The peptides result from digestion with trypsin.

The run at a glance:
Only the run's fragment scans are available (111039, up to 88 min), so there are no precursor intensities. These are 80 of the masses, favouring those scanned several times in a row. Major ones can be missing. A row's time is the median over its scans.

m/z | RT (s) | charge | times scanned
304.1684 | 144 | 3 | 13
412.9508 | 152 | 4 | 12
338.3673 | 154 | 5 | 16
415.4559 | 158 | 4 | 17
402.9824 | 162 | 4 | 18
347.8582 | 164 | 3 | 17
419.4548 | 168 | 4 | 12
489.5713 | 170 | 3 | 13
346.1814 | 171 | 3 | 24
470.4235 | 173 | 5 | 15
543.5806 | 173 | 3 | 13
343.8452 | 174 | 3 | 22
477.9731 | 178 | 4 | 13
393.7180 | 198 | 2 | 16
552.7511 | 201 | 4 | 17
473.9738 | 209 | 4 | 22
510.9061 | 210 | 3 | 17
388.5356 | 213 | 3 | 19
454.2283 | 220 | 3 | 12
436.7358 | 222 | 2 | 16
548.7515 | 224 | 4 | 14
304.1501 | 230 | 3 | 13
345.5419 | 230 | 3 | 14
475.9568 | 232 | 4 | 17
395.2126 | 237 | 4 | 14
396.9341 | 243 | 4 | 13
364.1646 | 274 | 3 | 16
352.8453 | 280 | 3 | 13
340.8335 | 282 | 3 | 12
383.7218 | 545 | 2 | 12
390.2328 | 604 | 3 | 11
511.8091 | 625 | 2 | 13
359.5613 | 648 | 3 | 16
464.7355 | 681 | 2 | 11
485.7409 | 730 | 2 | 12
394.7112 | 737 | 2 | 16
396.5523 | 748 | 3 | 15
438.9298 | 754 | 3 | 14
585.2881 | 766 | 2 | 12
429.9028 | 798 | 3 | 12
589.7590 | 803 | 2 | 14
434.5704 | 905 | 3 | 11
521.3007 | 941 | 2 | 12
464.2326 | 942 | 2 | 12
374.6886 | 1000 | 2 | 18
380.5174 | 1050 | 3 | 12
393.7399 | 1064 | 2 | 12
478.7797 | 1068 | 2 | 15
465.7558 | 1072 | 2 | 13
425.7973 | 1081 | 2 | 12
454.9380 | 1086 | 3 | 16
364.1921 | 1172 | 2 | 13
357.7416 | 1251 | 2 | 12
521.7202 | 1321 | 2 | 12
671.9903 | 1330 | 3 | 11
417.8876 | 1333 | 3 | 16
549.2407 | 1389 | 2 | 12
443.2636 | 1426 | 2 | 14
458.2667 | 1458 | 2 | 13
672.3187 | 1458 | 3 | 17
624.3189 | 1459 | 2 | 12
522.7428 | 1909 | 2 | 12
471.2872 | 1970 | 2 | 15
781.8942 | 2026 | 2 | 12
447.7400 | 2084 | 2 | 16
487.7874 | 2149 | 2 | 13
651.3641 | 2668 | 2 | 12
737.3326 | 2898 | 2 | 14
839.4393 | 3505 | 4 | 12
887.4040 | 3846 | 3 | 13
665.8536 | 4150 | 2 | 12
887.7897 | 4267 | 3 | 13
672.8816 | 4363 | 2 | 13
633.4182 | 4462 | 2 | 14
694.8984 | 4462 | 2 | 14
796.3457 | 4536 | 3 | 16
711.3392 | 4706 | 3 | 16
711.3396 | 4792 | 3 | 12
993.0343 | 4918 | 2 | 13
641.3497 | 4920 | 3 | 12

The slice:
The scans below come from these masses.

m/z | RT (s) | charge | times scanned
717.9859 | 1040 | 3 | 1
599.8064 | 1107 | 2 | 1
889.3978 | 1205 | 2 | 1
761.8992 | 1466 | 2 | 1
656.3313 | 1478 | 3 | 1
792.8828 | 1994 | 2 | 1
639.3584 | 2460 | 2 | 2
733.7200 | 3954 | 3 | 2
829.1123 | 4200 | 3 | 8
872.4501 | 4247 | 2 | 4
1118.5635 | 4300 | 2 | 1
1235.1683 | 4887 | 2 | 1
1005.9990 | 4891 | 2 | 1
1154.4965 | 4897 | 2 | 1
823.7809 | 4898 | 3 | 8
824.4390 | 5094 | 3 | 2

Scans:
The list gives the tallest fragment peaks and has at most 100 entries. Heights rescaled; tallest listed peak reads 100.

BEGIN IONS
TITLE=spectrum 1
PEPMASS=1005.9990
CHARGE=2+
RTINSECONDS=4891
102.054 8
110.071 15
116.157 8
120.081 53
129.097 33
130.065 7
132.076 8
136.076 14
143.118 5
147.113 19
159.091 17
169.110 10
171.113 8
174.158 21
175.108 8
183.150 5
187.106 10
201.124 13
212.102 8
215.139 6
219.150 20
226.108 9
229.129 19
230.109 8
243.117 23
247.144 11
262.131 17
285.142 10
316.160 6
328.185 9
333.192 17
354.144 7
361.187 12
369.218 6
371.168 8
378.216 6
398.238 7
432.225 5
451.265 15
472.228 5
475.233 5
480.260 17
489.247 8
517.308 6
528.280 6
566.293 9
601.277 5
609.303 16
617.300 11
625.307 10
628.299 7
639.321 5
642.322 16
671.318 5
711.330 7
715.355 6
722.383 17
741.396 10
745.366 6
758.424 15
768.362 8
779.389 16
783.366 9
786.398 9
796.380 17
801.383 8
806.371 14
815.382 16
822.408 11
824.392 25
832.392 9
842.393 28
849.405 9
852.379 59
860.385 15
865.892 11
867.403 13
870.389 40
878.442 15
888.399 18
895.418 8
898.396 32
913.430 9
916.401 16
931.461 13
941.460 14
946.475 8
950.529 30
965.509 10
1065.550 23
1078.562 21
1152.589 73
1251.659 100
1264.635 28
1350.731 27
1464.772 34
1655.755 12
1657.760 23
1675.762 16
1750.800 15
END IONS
Proposed peptide: FVNQQQWNEILEFWK with an M+2 precursor
Probability: 99%
Fragment assignments: imm. E = 102.05, imm. F = 120.08, y1+ = 147.11, imm. W = 159.09, a2+ = 219.15, b2-H2O+ = 229.13, b2+ = 247.14, y2-NH3+ = 316.16, y2+ = 333.19, b3+ = 361.19, int NQQ = 371.17, y3+ = 480.26, b4+ = 489.25, y4+ = 609.30, b5+ = 617.30, y5+ = 722.38, b6+ = 745.37, b7-H2O+ = 913.43, y14++ = 931.46, y8+ = 1078.56, y9+ = 1264.64

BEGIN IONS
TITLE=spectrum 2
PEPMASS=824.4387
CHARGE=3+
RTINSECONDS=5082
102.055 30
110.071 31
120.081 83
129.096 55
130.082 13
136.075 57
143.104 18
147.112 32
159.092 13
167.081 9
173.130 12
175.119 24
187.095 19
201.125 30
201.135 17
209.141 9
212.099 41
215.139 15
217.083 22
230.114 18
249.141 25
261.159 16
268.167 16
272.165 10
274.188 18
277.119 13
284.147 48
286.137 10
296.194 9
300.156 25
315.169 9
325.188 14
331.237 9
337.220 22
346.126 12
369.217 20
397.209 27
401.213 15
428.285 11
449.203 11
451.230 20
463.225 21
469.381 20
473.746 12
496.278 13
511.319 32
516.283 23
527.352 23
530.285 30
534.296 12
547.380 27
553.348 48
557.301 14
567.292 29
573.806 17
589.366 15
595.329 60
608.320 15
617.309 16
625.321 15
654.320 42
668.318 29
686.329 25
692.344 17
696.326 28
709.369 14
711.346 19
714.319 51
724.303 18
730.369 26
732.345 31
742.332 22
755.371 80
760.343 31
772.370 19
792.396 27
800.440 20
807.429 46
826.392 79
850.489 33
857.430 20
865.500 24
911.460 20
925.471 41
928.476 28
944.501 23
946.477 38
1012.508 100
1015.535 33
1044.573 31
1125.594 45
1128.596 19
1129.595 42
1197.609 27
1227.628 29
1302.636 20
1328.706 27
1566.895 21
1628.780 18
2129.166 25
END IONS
Proposed peptide: RFPPSLTM[Oxidation]LSSILSVATSGFTSR
Probability: 99%
Fragment assignments: imm. F = 120.08, y1+ = 175.12, y5++ = 284.15, int SLTM[Oxidation] = 449.20, b8++ = 473.75, int PPSLT = 496.28, b9++ = 530.29, y5+ = 567.29, b10++ = 573.81, b11-H2O++ = 608.32, b11++ = 617.31, y6+ = 654.32, y7+ = 755.37, y8+ = 826.39, y9+ = 925.47, b8-H2O+ = 928.48, b18-NH3++ = 944.50, b8+ = 946.48, y10+ = 1012.51, y11+ = 1125.59, b10-H2O+ = 1128.60, b12-H2O+ = 1328.71

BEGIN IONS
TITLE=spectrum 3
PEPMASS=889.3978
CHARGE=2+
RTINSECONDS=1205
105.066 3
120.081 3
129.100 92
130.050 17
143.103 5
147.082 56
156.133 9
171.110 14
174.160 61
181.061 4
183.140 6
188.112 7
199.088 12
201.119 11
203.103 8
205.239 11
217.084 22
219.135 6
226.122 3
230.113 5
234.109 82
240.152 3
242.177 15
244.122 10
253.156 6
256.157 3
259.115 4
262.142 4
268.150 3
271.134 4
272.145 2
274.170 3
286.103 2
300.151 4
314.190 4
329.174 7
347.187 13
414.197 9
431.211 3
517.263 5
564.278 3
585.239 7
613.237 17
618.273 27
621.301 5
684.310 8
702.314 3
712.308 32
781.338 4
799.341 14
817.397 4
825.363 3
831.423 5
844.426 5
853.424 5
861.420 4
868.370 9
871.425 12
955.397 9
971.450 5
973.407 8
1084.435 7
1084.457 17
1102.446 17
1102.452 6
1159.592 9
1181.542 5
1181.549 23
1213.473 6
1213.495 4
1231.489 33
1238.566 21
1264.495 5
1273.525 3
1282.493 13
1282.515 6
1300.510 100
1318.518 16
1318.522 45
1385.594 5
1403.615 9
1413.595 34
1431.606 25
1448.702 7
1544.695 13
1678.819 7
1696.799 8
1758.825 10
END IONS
Proposed peptide: NTMEHVSSSEESIISQ
Probability: 99%
Fragment assignments: y1-NH3+ = 130.05, y2-NH3+ = 217.08, y2+ = 234.11, b5+ = 613.24, a6+ = 684.31, b6+ = 712.31, b7+ = 799.34, b8-H2O+ = 868.37, b9-H2O+ = 955.40, b9+ = 973.41, b10-H2O+ = 1084.44, b10+ = 1102.45, b11-H2O+ = 1213.47, b11+ = 1231.49, b12-H2O+ = 1300.51, b12+ = 1318.52, a13+ = 1403.62, b13-H2O+ = 1413.60, b13+ = 1431.61, b14+ = 1544.70

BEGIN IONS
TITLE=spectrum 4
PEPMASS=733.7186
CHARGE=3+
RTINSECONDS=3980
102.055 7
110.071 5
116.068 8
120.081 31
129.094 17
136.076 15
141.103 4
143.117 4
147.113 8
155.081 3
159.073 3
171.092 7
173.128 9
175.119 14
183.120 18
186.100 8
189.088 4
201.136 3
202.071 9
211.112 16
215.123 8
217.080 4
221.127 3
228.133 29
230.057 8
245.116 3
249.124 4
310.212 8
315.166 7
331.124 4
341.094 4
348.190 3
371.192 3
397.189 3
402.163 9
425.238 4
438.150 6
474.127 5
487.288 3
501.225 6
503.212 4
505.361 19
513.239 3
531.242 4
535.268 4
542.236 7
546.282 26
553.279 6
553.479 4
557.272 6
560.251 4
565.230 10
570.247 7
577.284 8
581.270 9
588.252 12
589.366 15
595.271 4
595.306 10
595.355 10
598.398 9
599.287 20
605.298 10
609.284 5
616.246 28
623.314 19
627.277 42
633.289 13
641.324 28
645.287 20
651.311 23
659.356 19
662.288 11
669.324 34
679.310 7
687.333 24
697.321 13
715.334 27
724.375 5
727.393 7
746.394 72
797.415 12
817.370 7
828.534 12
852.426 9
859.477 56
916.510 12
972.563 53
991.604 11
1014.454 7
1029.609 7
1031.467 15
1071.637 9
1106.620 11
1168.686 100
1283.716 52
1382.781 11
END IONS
Proposed peptide: LNSTDTNAVDPVLLSIFSHR
Probability: 99%
Fragment assignments: imm. H = 110.07, imm. F = 120.08, y1+ = 175.12, b2+ = 228.13, int PVL = 310.21, b3+ = 315.17, int DTN = 331.12, int SIF = 348.19, int DTNA = 402.16, int DPVL = 425.24, b5+ = 531.24, y4+ = 546.28, y5+ = 659.36, y6+ = 746.39, b8+ = 817.37, y7+ = 859.48, y8+ = 972.56, b10+ = 1031.47, y9+ = 1071.64, y10+ = 1168.69, y11+ = 1283.72, y12+ = 1382.78

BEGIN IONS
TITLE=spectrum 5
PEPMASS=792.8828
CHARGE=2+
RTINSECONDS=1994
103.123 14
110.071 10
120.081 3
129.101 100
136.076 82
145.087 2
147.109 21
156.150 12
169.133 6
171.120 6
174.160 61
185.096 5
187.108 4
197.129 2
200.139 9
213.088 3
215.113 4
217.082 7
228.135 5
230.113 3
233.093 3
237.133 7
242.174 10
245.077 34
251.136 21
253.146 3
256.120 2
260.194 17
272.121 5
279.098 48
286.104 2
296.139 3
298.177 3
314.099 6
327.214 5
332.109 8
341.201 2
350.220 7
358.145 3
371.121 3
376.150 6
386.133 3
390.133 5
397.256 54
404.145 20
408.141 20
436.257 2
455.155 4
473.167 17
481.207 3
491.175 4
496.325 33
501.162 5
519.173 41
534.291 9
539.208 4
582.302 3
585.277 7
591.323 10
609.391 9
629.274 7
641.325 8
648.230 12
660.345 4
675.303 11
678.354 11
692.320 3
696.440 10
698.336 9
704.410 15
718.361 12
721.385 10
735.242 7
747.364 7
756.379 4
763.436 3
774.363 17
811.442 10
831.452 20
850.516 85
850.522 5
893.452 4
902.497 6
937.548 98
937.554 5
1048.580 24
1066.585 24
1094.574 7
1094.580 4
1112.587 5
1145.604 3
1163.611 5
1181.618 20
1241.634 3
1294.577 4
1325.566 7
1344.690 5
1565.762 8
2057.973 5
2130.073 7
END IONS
Proposed peptide: [Gln->pyro-Glu]-QEYDESGPSIVHLK
Probability: 99%
Fragment assignments: imm. H = 110.07, y1-H2O+ = 129.10, imm. Y = 136.08, a2+ = 213.09, int ES = 217.08, int VH = 237.13, int DE = 245.08, y2+ = 260.19, int YD = 279.10, int PSI = 298.18, int DES-H2O = 314.10, int DES = 332.11, int IVH = 350.22, a3+ = 376.15, b3-H2O+ = 386.13, int EYD-H2O = 390.13, y3+ = 397.26, b3+ = 404.15, int EYD = 408.14, a4+ = 491.18, y4+ = 496.33, b4-H2O+ = 501.16, b4+ = 519.17, y11-H2O++ = 582.30, y6+ = 696.44, b6+ = 735.24, y8+ = 850.52, y9+ = 937.55, y10-H2O+ = 1048.58, y10+ = 1066.59, y11-H2O+ = 1163.61, y11+ = 1181.62, b12+ = 1325.57, y12+ = 1344.69

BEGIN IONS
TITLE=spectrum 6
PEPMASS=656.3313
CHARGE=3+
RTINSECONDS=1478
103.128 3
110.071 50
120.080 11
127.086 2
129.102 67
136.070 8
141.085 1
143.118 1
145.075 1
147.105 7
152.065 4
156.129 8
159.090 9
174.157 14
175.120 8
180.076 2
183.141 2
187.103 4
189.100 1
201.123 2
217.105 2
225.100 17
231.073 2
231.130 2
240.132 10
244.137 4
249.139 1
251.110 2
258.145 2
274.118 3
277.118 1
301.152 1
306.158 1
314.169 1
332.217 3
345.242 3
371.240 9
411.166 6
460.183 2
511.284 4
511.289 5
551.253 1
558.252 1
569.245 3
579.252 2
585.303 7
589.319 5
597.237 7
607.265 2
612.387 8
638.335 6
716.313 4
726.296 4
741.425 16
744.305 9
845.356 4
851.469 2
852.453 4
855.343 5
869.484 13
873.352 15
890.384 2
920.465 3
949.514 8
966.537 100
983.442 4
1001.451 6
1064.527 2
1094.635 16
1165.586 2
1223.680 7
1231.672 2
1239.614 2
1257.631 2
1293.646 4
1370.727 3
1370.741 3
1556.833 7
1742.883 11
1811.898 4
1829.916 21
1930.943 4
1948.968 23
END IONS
Proposed peptide: HSGEWFEKPQEQLPVR
Probability: 99%
Fragment assignments: imm. H = 110.07, imm. F = 120.08, imm. W = 159.09, y1+ = 175.12, b2+ = 225.10, int EK = 258.15, int FE = 277.12, y3+ = 371.24, b4+ = 411.17, int SGEW = 460.18, a5+ = 569.25, b5+ = 597.24, y5+ = 612.39, a6+ = 716.31, b6-H2O+ = 726.30, y6+ = 741.43, b6+ = 744.31, a7+ = 845.36, y7-H2O+ = 851.47, y7-NH3+ = 852.45, b7-H2O+ = 855.34, y7+ = 869.48, b7+ = 873.35, y8-NH3+ = 949.51, y8+ = 966.54, b8-H2O+ = 983.44, b8+ = 1001.45, y9+ = 1094.64, y10+ = 1223.68, y11+ = 1370.74, y12+ = 1556.83, y14+ = 1742.88, y15-H2O+ = 1811.90, y15+ = 1829.92

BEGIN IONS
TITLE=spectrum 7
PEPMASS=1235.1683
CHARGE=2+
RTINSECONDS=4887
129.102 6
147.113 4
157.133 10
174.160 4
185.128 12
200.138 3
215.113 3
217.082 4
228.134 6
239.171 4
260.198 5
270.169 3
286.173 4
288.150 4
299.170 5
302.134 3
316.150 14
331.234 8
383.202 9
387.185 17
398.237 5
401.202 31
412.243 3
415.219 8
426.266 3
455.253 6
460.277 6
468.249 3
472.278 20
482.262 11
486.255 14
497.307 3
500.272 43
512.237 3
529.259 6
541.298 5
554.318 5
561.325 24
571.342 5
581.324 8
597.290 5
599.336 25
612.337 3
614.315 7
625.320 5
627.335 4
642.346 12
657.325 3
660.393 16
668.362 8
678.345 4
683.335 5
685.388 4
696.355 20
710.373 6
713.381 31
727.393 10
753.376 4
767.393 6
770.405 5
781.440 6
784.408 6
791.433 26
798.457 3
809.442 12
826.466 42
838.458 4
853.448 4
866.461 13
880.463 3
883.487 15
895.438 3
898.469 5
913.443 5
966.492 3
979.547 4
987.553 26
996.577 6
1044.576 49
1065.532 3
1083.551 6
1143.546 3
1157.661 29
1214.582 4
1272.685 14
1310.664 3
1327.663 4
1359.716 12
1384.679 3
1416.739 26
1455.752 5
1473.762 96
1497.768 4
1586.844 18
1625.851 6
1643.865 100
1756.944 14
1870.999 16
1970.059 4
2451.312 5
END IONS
Proposed peptide: AITDVVNIGIGGSDLGPVMVTEALK
Probability: 99%
Fragment assignments: y1-H2O+ = 129.10, y1+ = 147.11, a2+ = 157.13, b2+ = 185.13, int NI-CO = 200.14, int TD = 217.08, int NI = 228.13, y2+ = 260.20, b3+ = 286.17, int TEA = 302.13, int TDV = 316.15, y3+ = 331.23, int NIGI = 398.24, b4+ = 401.20, int TDVV = 415.22, y4+ = 460.28, a5+ = 472.28, b5-H2O+ = 482.26, b5+ = 500.27, y5+ = 561.33, a6+ = 571.34, b6-H2O+ = 581.32, b6+ = 599.34, int PVMVTE = 657.33, y6+ = 660.39, a7+ = 685.39, b7-NH3+ = 696.36, b7+ = 713.38, y7+ = 791.43, b8-NH3+ = 809.44, b8+ = 826.47, b9-NH3+ = 866.46, b9+ = 883.49, b10-NH3+ = 979.55, y9+ = 987.55, b10+ = 996.58, y10+ = 1044.58, y11+ = 1157.66, y12+ = 1272.69, y13+ = 1359.72, y14+ = 1416.74, y15-H2O+ = 1455.75, y15+ = 1473.76, y16+ = 1586.84, y17-H2O+ = 1625.85, y17+ = 1643.87, y18+ = 1756.94, y19+ = 1871.00, y20+ = 1970.06

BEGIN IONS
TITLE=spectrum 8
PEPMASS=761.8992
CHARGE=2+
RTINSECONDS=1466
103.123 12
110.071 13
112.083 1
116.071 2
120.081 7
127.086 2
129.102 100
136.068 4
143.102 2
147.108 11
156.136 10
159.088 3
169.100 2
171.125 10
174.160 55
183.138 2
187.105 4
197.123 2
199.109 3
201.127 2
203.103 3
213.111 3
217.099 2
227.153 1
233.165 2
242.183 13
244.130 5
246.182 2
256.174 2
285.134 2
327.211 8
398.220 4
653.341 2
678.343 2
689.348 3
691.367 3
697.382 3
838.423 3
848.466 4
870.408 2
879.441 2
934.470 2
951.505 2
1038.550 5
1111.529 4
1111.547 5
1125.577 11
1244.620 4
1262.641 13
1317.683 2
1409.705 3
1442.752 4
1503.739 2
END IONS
Proposed peptide: IFHSSLQTESFVK
Probability: 99%
Fragment assignments: imm. H = 110.07, imm. F = 120.08, y1-H2O+ = 129.10, a2+ = 233.17, y2+ = 246.18, b3+ = 398.22, y7+ = 838.42, y8+ = 951.51, y9+ = 1038.55, y10+ = 1125.58, y11-H2O+ = 1244.62, y11+ = 1262.64, y12+ = 1409.71

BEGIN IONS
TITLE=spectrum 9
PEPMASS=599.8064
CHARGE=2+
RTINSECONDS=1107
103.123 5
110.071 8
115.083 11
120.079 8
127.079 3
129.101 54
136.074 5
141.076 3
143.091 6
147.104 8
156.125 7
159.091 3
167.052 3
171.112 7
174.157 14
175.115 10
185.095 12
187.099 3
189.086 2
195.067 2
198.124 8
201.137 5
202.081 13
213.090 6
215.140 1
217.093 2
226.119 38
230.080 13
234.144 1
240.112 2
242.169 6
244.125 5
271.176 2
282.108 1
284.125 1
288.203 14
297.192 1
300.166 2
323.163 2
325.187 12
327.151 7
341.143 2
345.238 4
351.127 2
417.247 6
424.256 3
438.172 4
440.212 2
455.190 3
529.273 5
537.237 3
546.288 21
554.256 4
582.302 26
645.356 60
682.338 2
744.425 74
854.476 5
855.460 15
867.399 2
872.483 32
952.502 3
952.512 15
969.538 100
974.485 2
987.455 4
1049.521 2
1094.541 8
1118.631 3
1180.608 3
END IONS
Proposed peptide: NDPQVVEELR
Probability: 99%
Fragment assignments: int PQ-CO = 198.12, a2+ = 202.08, int PQ = 226.12, b2+ = 230.08, y2-NH3+ = 271.18, y2+ = 288.20, int PQV = 325.19, int DPQ = 341.14, y3+ = 417.25, int PQVV = 424.26, int DPQV = 440.21, b4+ = 455.19, y4+ = 546.29, b5+ = 554.26, y5+ = 645.36, int PQVVEE = 682.34, y6+ = 744.43, y7-H2O+ = 854.48, y7-NH3+ = 855.46, y7+ = 872.48, y8-NH3+ = 952.51, y8+ = 969.54

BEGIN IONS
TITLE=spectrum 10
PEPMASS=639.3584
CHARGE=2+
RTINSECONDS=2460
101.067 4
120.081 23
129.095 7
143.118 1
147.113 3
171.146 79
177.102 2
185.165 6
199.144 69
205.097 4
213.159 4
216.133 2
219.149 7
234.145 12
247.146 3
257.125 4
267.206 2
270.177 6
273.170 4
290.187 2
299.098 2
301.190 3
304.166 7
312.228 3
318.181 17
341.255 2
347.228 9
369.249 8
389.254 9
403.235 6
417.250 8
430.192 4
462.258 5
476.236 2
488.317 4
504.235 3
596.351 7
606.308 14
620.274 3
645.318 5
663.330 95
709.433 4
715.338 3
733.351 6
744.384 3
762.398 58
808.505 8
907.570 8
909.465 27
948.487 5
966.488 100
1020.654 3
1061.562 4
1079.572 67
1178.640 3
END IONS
Proposed peptide: VVIGFVGGSDLSK
Probability: 99%
Fragment assignments: imm. F = 120.08, y1+ = 147.11, a2+ = 171.15, int GF-CO = 177.10, int VI-CO = 185.17, b2+ = 199.14, int GF = 205.10, int VI = 213.16, y2-H2O+ = 216.13, int FV-CO = 219.15, y2+ = 234.15, int FV = 247.15, int GFV = 304.17, b3+ = 312.23, int IGF = 318.18, a4+ = 341.26, y3+ = 347.23, b4+ = 369.25, int VIGF = 417.25, y4+ = 462.26, y6+ = 606.31, y7-H2O+ = 645.32, y7+ = 663.33, y8-H2O+ = 744.38, y8+ = 762.40, y9+ = 909.47, y10+ = 966.49, y11-H2O+ = 1061.56, y11+ = 1079.57, y12+ = 1178.64

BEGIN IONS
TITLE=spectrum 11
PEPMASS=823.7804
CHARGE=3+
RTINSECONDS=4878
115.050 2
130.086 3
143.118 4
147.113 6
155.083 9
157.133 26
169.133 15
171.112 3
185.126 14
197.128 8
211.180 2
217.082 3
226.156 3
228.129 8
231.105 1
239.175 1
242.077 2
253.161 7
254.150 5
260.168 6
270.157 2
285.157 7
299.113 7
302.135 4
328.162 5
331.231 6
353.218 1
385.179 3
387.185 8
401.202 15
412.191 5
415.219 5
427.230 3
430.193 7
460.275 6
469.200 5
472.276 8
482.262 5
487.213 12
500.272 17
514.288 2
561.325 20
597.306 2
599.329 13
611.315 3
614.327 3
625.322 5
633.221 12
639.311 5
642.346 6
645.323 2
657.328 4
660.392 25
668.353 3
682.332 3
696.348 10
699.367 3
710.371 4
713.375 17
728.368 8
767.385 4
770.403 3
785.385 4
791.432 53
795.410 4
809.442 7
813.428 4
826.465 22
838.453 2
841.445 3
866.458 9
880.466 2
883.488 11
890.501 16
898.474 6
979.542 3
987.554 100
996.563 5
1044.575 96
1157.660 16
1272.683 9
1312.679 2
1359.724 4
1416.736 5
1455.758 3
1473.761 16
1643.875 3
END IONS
The same neutral mass as scan 7, at another charge and at about the same time. Shared peaks include scan 7's y9+, y10+, y11+, y12+, y13+, y14+, y15+ and y17+.
Proposed peptide: AITDVVNIGIGGSDLGPVMVTEALK
Probability: 99%
Fragment assignments: int GG = 115.05, y1-NH3+ = 130.09, int IG-CO = 143.12, y1+ = 147.11, a2+ = 157.13, int PV-CO = 169.13, int IG = 171.11, b2+ = 185.13, int PV = 197.13, int TD = 217.08, int GPV = 254.15, int NIG = 285.16, int TEA = 302.14, y3+ = 331.23, b4+ = 401.20, int TDVV = 415.22, y4+ = 460.28, a5+ = 472.28, b5-H2O+ = 482.26, b5+ = 500.27, y5+ = 561.33, int PVMVTE = 657.33, y6+ = 660.39, b7-NH3+ = 696.35, b7+ = 713.38, y7+ = 791.43, b8-NH3+ = 809.44, y17-H2O++ = 813.43, b8+ = 826.47, b9-NH3+ = 866.46, b9+ = 883.49, y8+ = 890.50, b10-NH3+ = 979.54, y9+ = 987.55, b10+ = 996.56, y10+ = 1044.58, y11+ = 1157.66, y12+ = 1272.68, b14+ = 1312.68, y13+ = 1359.72, y14+ = 1416.74, y15-H2O+ = 1455.76, y15+ = 1473.76, y17+ = 1643.88

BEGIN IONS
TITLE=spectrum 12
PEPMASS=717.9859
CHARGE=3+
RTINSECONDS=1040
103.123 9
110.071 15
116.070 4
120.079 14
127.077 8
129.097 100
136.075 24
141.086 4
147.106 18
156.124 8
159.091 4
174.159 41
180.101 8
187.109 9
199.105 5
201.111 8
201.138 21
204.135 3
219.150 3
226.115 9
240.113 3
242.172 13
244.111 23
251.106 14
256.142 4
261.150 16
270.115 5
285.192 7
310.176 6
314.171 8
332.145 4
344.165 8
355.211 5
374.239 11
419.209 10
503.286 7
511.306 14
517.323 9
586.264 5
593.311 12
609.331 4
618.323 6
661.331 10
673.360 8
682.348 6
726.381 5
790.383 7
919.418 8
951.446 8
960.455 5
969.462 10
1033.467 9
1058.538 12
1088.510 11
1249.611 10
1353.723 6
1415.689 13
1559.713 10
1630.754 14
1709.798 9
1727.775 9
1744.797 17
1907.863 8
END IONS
Proposed peptide: GADYNADDLQHDDKPWYK with an M+1 precursor
Probability: 90%
Fragment assignments: imm. H = 110.07, imm. Y = 136.08, imm. W = 159.09, y2+ = 310.18, y4+ = 593.31, y7+ = 951.45, y8+ = 1088.51, y12+ = 1559.71, y13+ = 1630.75, y14-NH3+ = 1727.78, y14+ = 1744.80, y15+ = 1907.86

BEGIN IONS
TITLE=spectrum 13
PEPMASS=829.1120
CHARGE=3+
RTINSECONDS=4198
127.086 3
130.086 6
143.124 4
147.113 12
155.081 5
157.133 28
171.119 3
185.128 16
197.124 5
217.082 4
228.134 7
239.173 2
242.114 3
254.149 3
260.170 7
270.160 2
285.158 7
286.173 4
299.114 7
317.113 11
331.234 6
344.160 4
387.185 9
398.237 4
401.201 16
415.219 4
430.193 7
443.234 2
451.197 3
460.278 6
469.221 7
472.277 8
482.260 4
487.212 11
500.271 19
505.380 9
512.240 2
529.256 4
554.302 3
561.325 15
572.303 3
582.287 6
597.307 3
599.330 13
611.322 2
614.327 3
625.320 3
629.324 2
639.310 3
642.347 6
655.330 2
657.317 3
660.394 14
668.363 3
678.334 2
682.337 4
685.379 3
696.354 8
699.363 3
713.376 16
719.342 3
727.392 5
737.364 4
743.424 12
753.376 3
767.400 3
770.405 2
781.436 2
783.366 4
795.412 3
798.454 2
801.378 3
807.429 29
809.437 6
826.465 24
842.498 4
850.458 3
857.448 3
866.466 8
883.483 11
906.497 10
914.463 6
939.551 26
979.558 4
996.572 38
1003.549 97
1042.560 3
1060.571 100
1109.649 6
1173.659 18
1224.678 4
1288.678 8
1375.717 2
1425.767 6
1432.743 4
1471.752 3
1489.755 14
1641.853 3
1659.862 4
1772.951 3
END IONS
Against scan 7, the neutral mass is about 15.99 Da heavier. Shared peaks include scan 7's b8+, b9+, b10+, y1+, y3+, y4+, y5+ and y6+. Shifted by that mass: scan 7's y7+ to 807.43, y9+ to 1003.55, y10+ to 1060.57, y11+ to 1173.66, y12+ to 1288.68.
Proposed peptide: AITDVVNIGIGGSDLGPVM[Oxidation]VTEALK
Probability: 99%
Fragment assignments: int GP-CO = 127.09, y1-NH3+ = 130.09, y1+ = 147.11, int GP = 155.08, a2+ = 157.13, b2+ = 185.13, int TD = 217.08, int NI = 228.13, int GPV = 254.15, int NIG = 285.16, b3+ = 286.17, y3+ = 331.23, int NIGI = 398.24, b4+ = 401.20, int TDVV = 415.22, int PVM[Oxidation]V = 443.23, y4+ = 460.28, a5+ = 472.28, b5-H2O+ = 482.26, b5+ = 500.27, y5+ = 561.33, y6+ = 660.39, b7-NH3+ = 696.35, b7+ = 713.38, y7+ = 807.43, b8-NH3+ = 809.44, b8+ = 826.47, y8-CH4SO+ = 842.50, b9-NH3+ = 866.47, b9+ = 883.48, y8+ = 906.50, y9-CH4SO+ = 939.55, b10-NH3+ = 979.56, b10+ = 996.57, y9+ = 1003.55, y10-H2O+ = 1042.56, y10+ = 1060.57, y11-CH4SO+ = 1109.65, y11+ = 1173.66, y12-CH4SO+ = 1224.68, y12+ = 1288.68, y13+ = 1375.72, b15+ = 1425.77, y14+ = 1432.74, y15-H2O+ = 1471.75, y15+ = 1489.76, y17-H2O+ = 1641.85, y17+ = 1659.86, y18+ = 1772.95

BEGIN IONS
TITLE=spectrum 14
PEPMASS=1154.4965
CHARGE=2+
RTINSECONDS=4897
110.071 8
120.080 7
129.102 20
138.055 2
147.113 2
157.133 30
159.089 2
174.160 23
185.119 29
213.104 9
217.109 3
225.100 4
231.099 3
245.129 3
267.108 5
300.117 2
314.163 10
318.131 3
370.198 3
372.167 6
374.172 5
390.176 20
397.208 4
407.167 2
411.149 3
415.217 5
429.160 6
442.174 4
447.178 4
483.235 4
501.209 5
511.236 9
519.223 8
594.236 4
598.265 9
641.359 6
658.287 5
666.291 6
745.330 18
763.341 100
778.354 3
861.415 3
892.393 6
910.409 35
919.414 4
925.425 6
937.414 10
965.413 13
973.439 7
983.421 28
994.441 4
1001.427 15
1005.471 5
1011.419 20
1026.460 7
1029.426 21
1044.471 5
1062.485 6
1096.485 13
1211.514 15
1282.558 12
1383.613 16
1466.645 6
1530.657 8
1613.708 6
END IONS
Proposed peptide: AIETTDFM[Oxidation]TADWFPFEHSF
Probability: 99%
Fragment assignments: imm. H = 110.07, imm. F = 120.08, a2+ = 157.13, imm. W = 159.09, int HS = 225.10, int ET = 231.10, int FP = 245.13, int EH = 267.11, int TTD-H2O = 300.12, int TTD = 318.13, y3-H2O+ = 372.17, int PFE = 374.17, y3+ = 390.18, b4-H2O+ = 397.21, b4+ = 415.22, y4-H2O+ = 501.21, y4+ = 519.22, int PFEHS = 598.27, y5+ = 666.29, y6-H2O+ = 745.33, y6+ = 763.34, b7+ = 778.35, y7-H2O+ = 892.39, y7+ = 910.41, b9+ = 1026.46, y8+ = 1096.49, y9+ = 1211.51, y10+ = 1282.56, y11+ = 1383.61, y12-CH4SO+ = 1466.65, y12+ = 1530.66, y13-CH4SO+ = 1613.71

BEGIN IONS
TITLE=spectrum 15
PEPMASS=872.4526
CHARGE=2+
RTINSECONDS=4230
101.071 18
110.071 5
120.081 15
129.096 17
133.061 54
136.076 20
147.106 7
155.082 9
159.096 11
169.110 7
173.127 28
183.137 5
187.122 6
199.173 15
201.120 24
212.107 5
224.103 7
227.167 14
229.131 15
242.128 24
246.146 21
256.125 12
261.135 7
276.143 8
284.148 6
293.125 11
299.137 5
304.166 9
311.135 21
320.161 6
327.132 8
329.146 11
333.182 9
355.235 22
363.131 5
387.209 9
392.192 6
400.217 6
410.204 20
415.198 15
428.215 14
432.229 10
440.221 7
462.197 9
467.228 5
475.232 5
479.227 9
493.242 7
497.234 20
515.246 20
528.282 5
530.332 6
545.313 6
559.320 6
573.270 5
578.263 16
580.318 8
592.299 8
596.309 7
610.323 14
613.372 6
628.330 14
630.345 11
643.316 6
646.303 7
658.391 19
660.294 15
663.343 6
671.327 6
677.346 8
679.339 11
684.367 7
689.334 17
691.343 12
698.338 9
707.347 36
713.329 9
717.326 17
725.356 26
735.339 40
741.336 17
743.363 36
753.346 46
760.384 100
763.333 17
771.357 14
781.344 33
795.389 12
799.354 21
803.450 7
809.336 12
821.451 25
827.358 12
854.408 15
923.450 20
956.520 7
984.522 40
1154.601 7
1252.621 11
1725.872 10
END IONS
Proposed peptide: LLQFGVYYPGSSVSLN
Probability: 99%
Fragment assignments: imm. Q = 101.07, imm. F = 120.08, y1+ = 133.06, imm. Y = 136.08, y2+ = 246.15, int FGV = 304.17, int GVY = 320.16, int PGSS = 329.15, y3+ = 333.18, b3+ = 355.24, int PGSSV = 428.22, int FGVY = 467.23, int PGSSVS = 515.25, b5+ = 559.32, y7-NH3+ = 646.30, b6+ = 658.39, y7+ = 663.34, y8-NH3+ = 743.36, y8+ = 760.38, b7-H2O+ = 803.45, b7+ = 821.45, y9+ = 923.45, a8+ = 956.52, b8+ = 984.52

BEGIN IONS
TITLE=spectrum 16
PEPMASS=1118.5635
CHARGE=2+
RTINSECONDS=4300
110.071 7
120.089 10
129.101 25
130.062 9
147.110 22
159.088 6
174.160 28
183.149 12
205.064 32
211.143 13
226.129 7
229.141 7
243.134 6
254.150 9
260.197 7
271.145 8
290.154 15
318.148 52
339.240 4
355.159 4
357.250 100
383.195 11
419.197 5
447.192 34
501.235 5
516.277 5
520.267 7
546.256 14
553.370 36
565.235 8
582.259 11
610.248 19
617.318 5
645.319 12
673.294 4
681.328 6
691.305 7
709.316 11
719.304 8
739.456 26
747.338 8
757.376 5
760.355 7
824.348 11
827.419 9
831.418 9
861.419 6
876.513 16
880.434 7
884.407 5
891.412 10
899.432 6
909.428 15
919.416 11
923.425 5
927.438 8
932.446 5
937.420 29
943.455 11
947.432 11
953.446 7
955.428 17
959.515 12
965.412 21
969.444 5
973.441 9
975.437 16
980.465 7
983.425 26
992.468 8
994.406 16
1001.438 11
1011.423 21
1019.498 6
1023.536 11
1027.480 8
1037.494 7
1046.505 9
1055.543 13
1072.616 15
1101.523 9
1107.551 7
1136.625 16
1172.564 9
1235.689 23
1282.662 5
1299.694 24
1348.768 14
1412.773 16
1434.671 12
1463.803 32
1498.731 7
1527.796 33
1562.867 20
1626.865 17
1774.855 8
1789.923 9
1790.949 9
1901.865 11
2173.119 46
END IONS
Proposed peptide: M[Oxidation]GLEYVDLYLM[Oxidation]HWPVPLK
Probability: 99%
Fragment assignments: imm. H = 110.07, y1-H2O+ = 129.10, y1+ = 147.11, int PL-CO = 183.15, b2+ = 205.06, int PL = 211.14, int LE = 243.13, b3-CH4SO+ = 254.15, y2+ = 260.20, a3+ = 290.15, b3+ = 318.15, y3-H2O+ = 339.24, y3+ = 357.25, a4+ = 419.20, b4+ = 447.19, int HWPV = 520.27, b5-CH4SO+ = 546.26, y5+ = 553.37, a5+ = 582.26, b5+ = 610.25, b6-CH4SO+ = 645.32, a6+ = 681.33, b6-H2O+ = 691.31, b6+ = 709.32, y6+ = 739.46, b7-CH4SO+ = 760.36, b7+ = 824.35, y7+ = 876.51, b8-H2O+ = 919.42, b8+ = 937.42, y8+ = 1023.54, y9+ = 1136.63, y10-CH4SO+ = 1235.69, y10-NH3+ = 1282.66, y10+ = 1299.69, y11-CH4SO+ = 1348.77, y11+ = 1412.77, y12-CH4SO+ = 1463.80, y12+ = 1527.80, y13-CH4SO+ = 1562.87, y13+ = 1626.87, y14+ = 1789.92

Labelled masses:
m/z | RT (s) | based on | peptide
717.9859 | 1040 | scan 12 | GADYNADDLQHDDKPWYK with an M+1 precursor
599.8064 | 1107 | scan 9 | NDPQVVEELR
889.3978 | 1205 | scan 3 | NTMEHVSSSEESIISQ
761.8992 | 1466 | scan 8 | IFHSSLQTESFVK
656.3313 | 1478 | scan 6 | HSGEWFEKPQEQLPVR
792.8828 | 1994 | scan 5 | [Gln->pyro-Glu]-QEYDESGPSIVHLK
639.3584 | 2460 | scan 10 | VVIGFVGGSDLSK
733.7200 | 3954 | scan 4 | LNSTDTNAVDPVLLSIFSHR
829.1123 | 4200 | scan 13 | AITDVVNIGIGGSDLGPVM[Oxidation]VTEALK
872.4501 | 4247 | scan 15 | LLQFGVYYPGSSVSLN
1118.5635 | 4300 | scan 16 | M[Oxidation]GLEYVDLYLM[Oxidation]HWPVPLK
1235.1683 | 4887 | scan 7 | AITDVVNIGIGGSDLGPVMVTEALK
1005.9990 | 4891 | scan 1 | FVNQQQWNEILEFWK with an M+2 precursor
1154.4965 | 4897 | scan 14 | AIETTDFM[Oxidation]TADWFPFEHSF
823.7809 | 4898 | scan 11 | AITDVVNIGIGGSDLGPVMVTEALK
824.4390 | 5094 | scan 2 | RFPPSLTM[Oxidation]LSSILSVATSGFTSR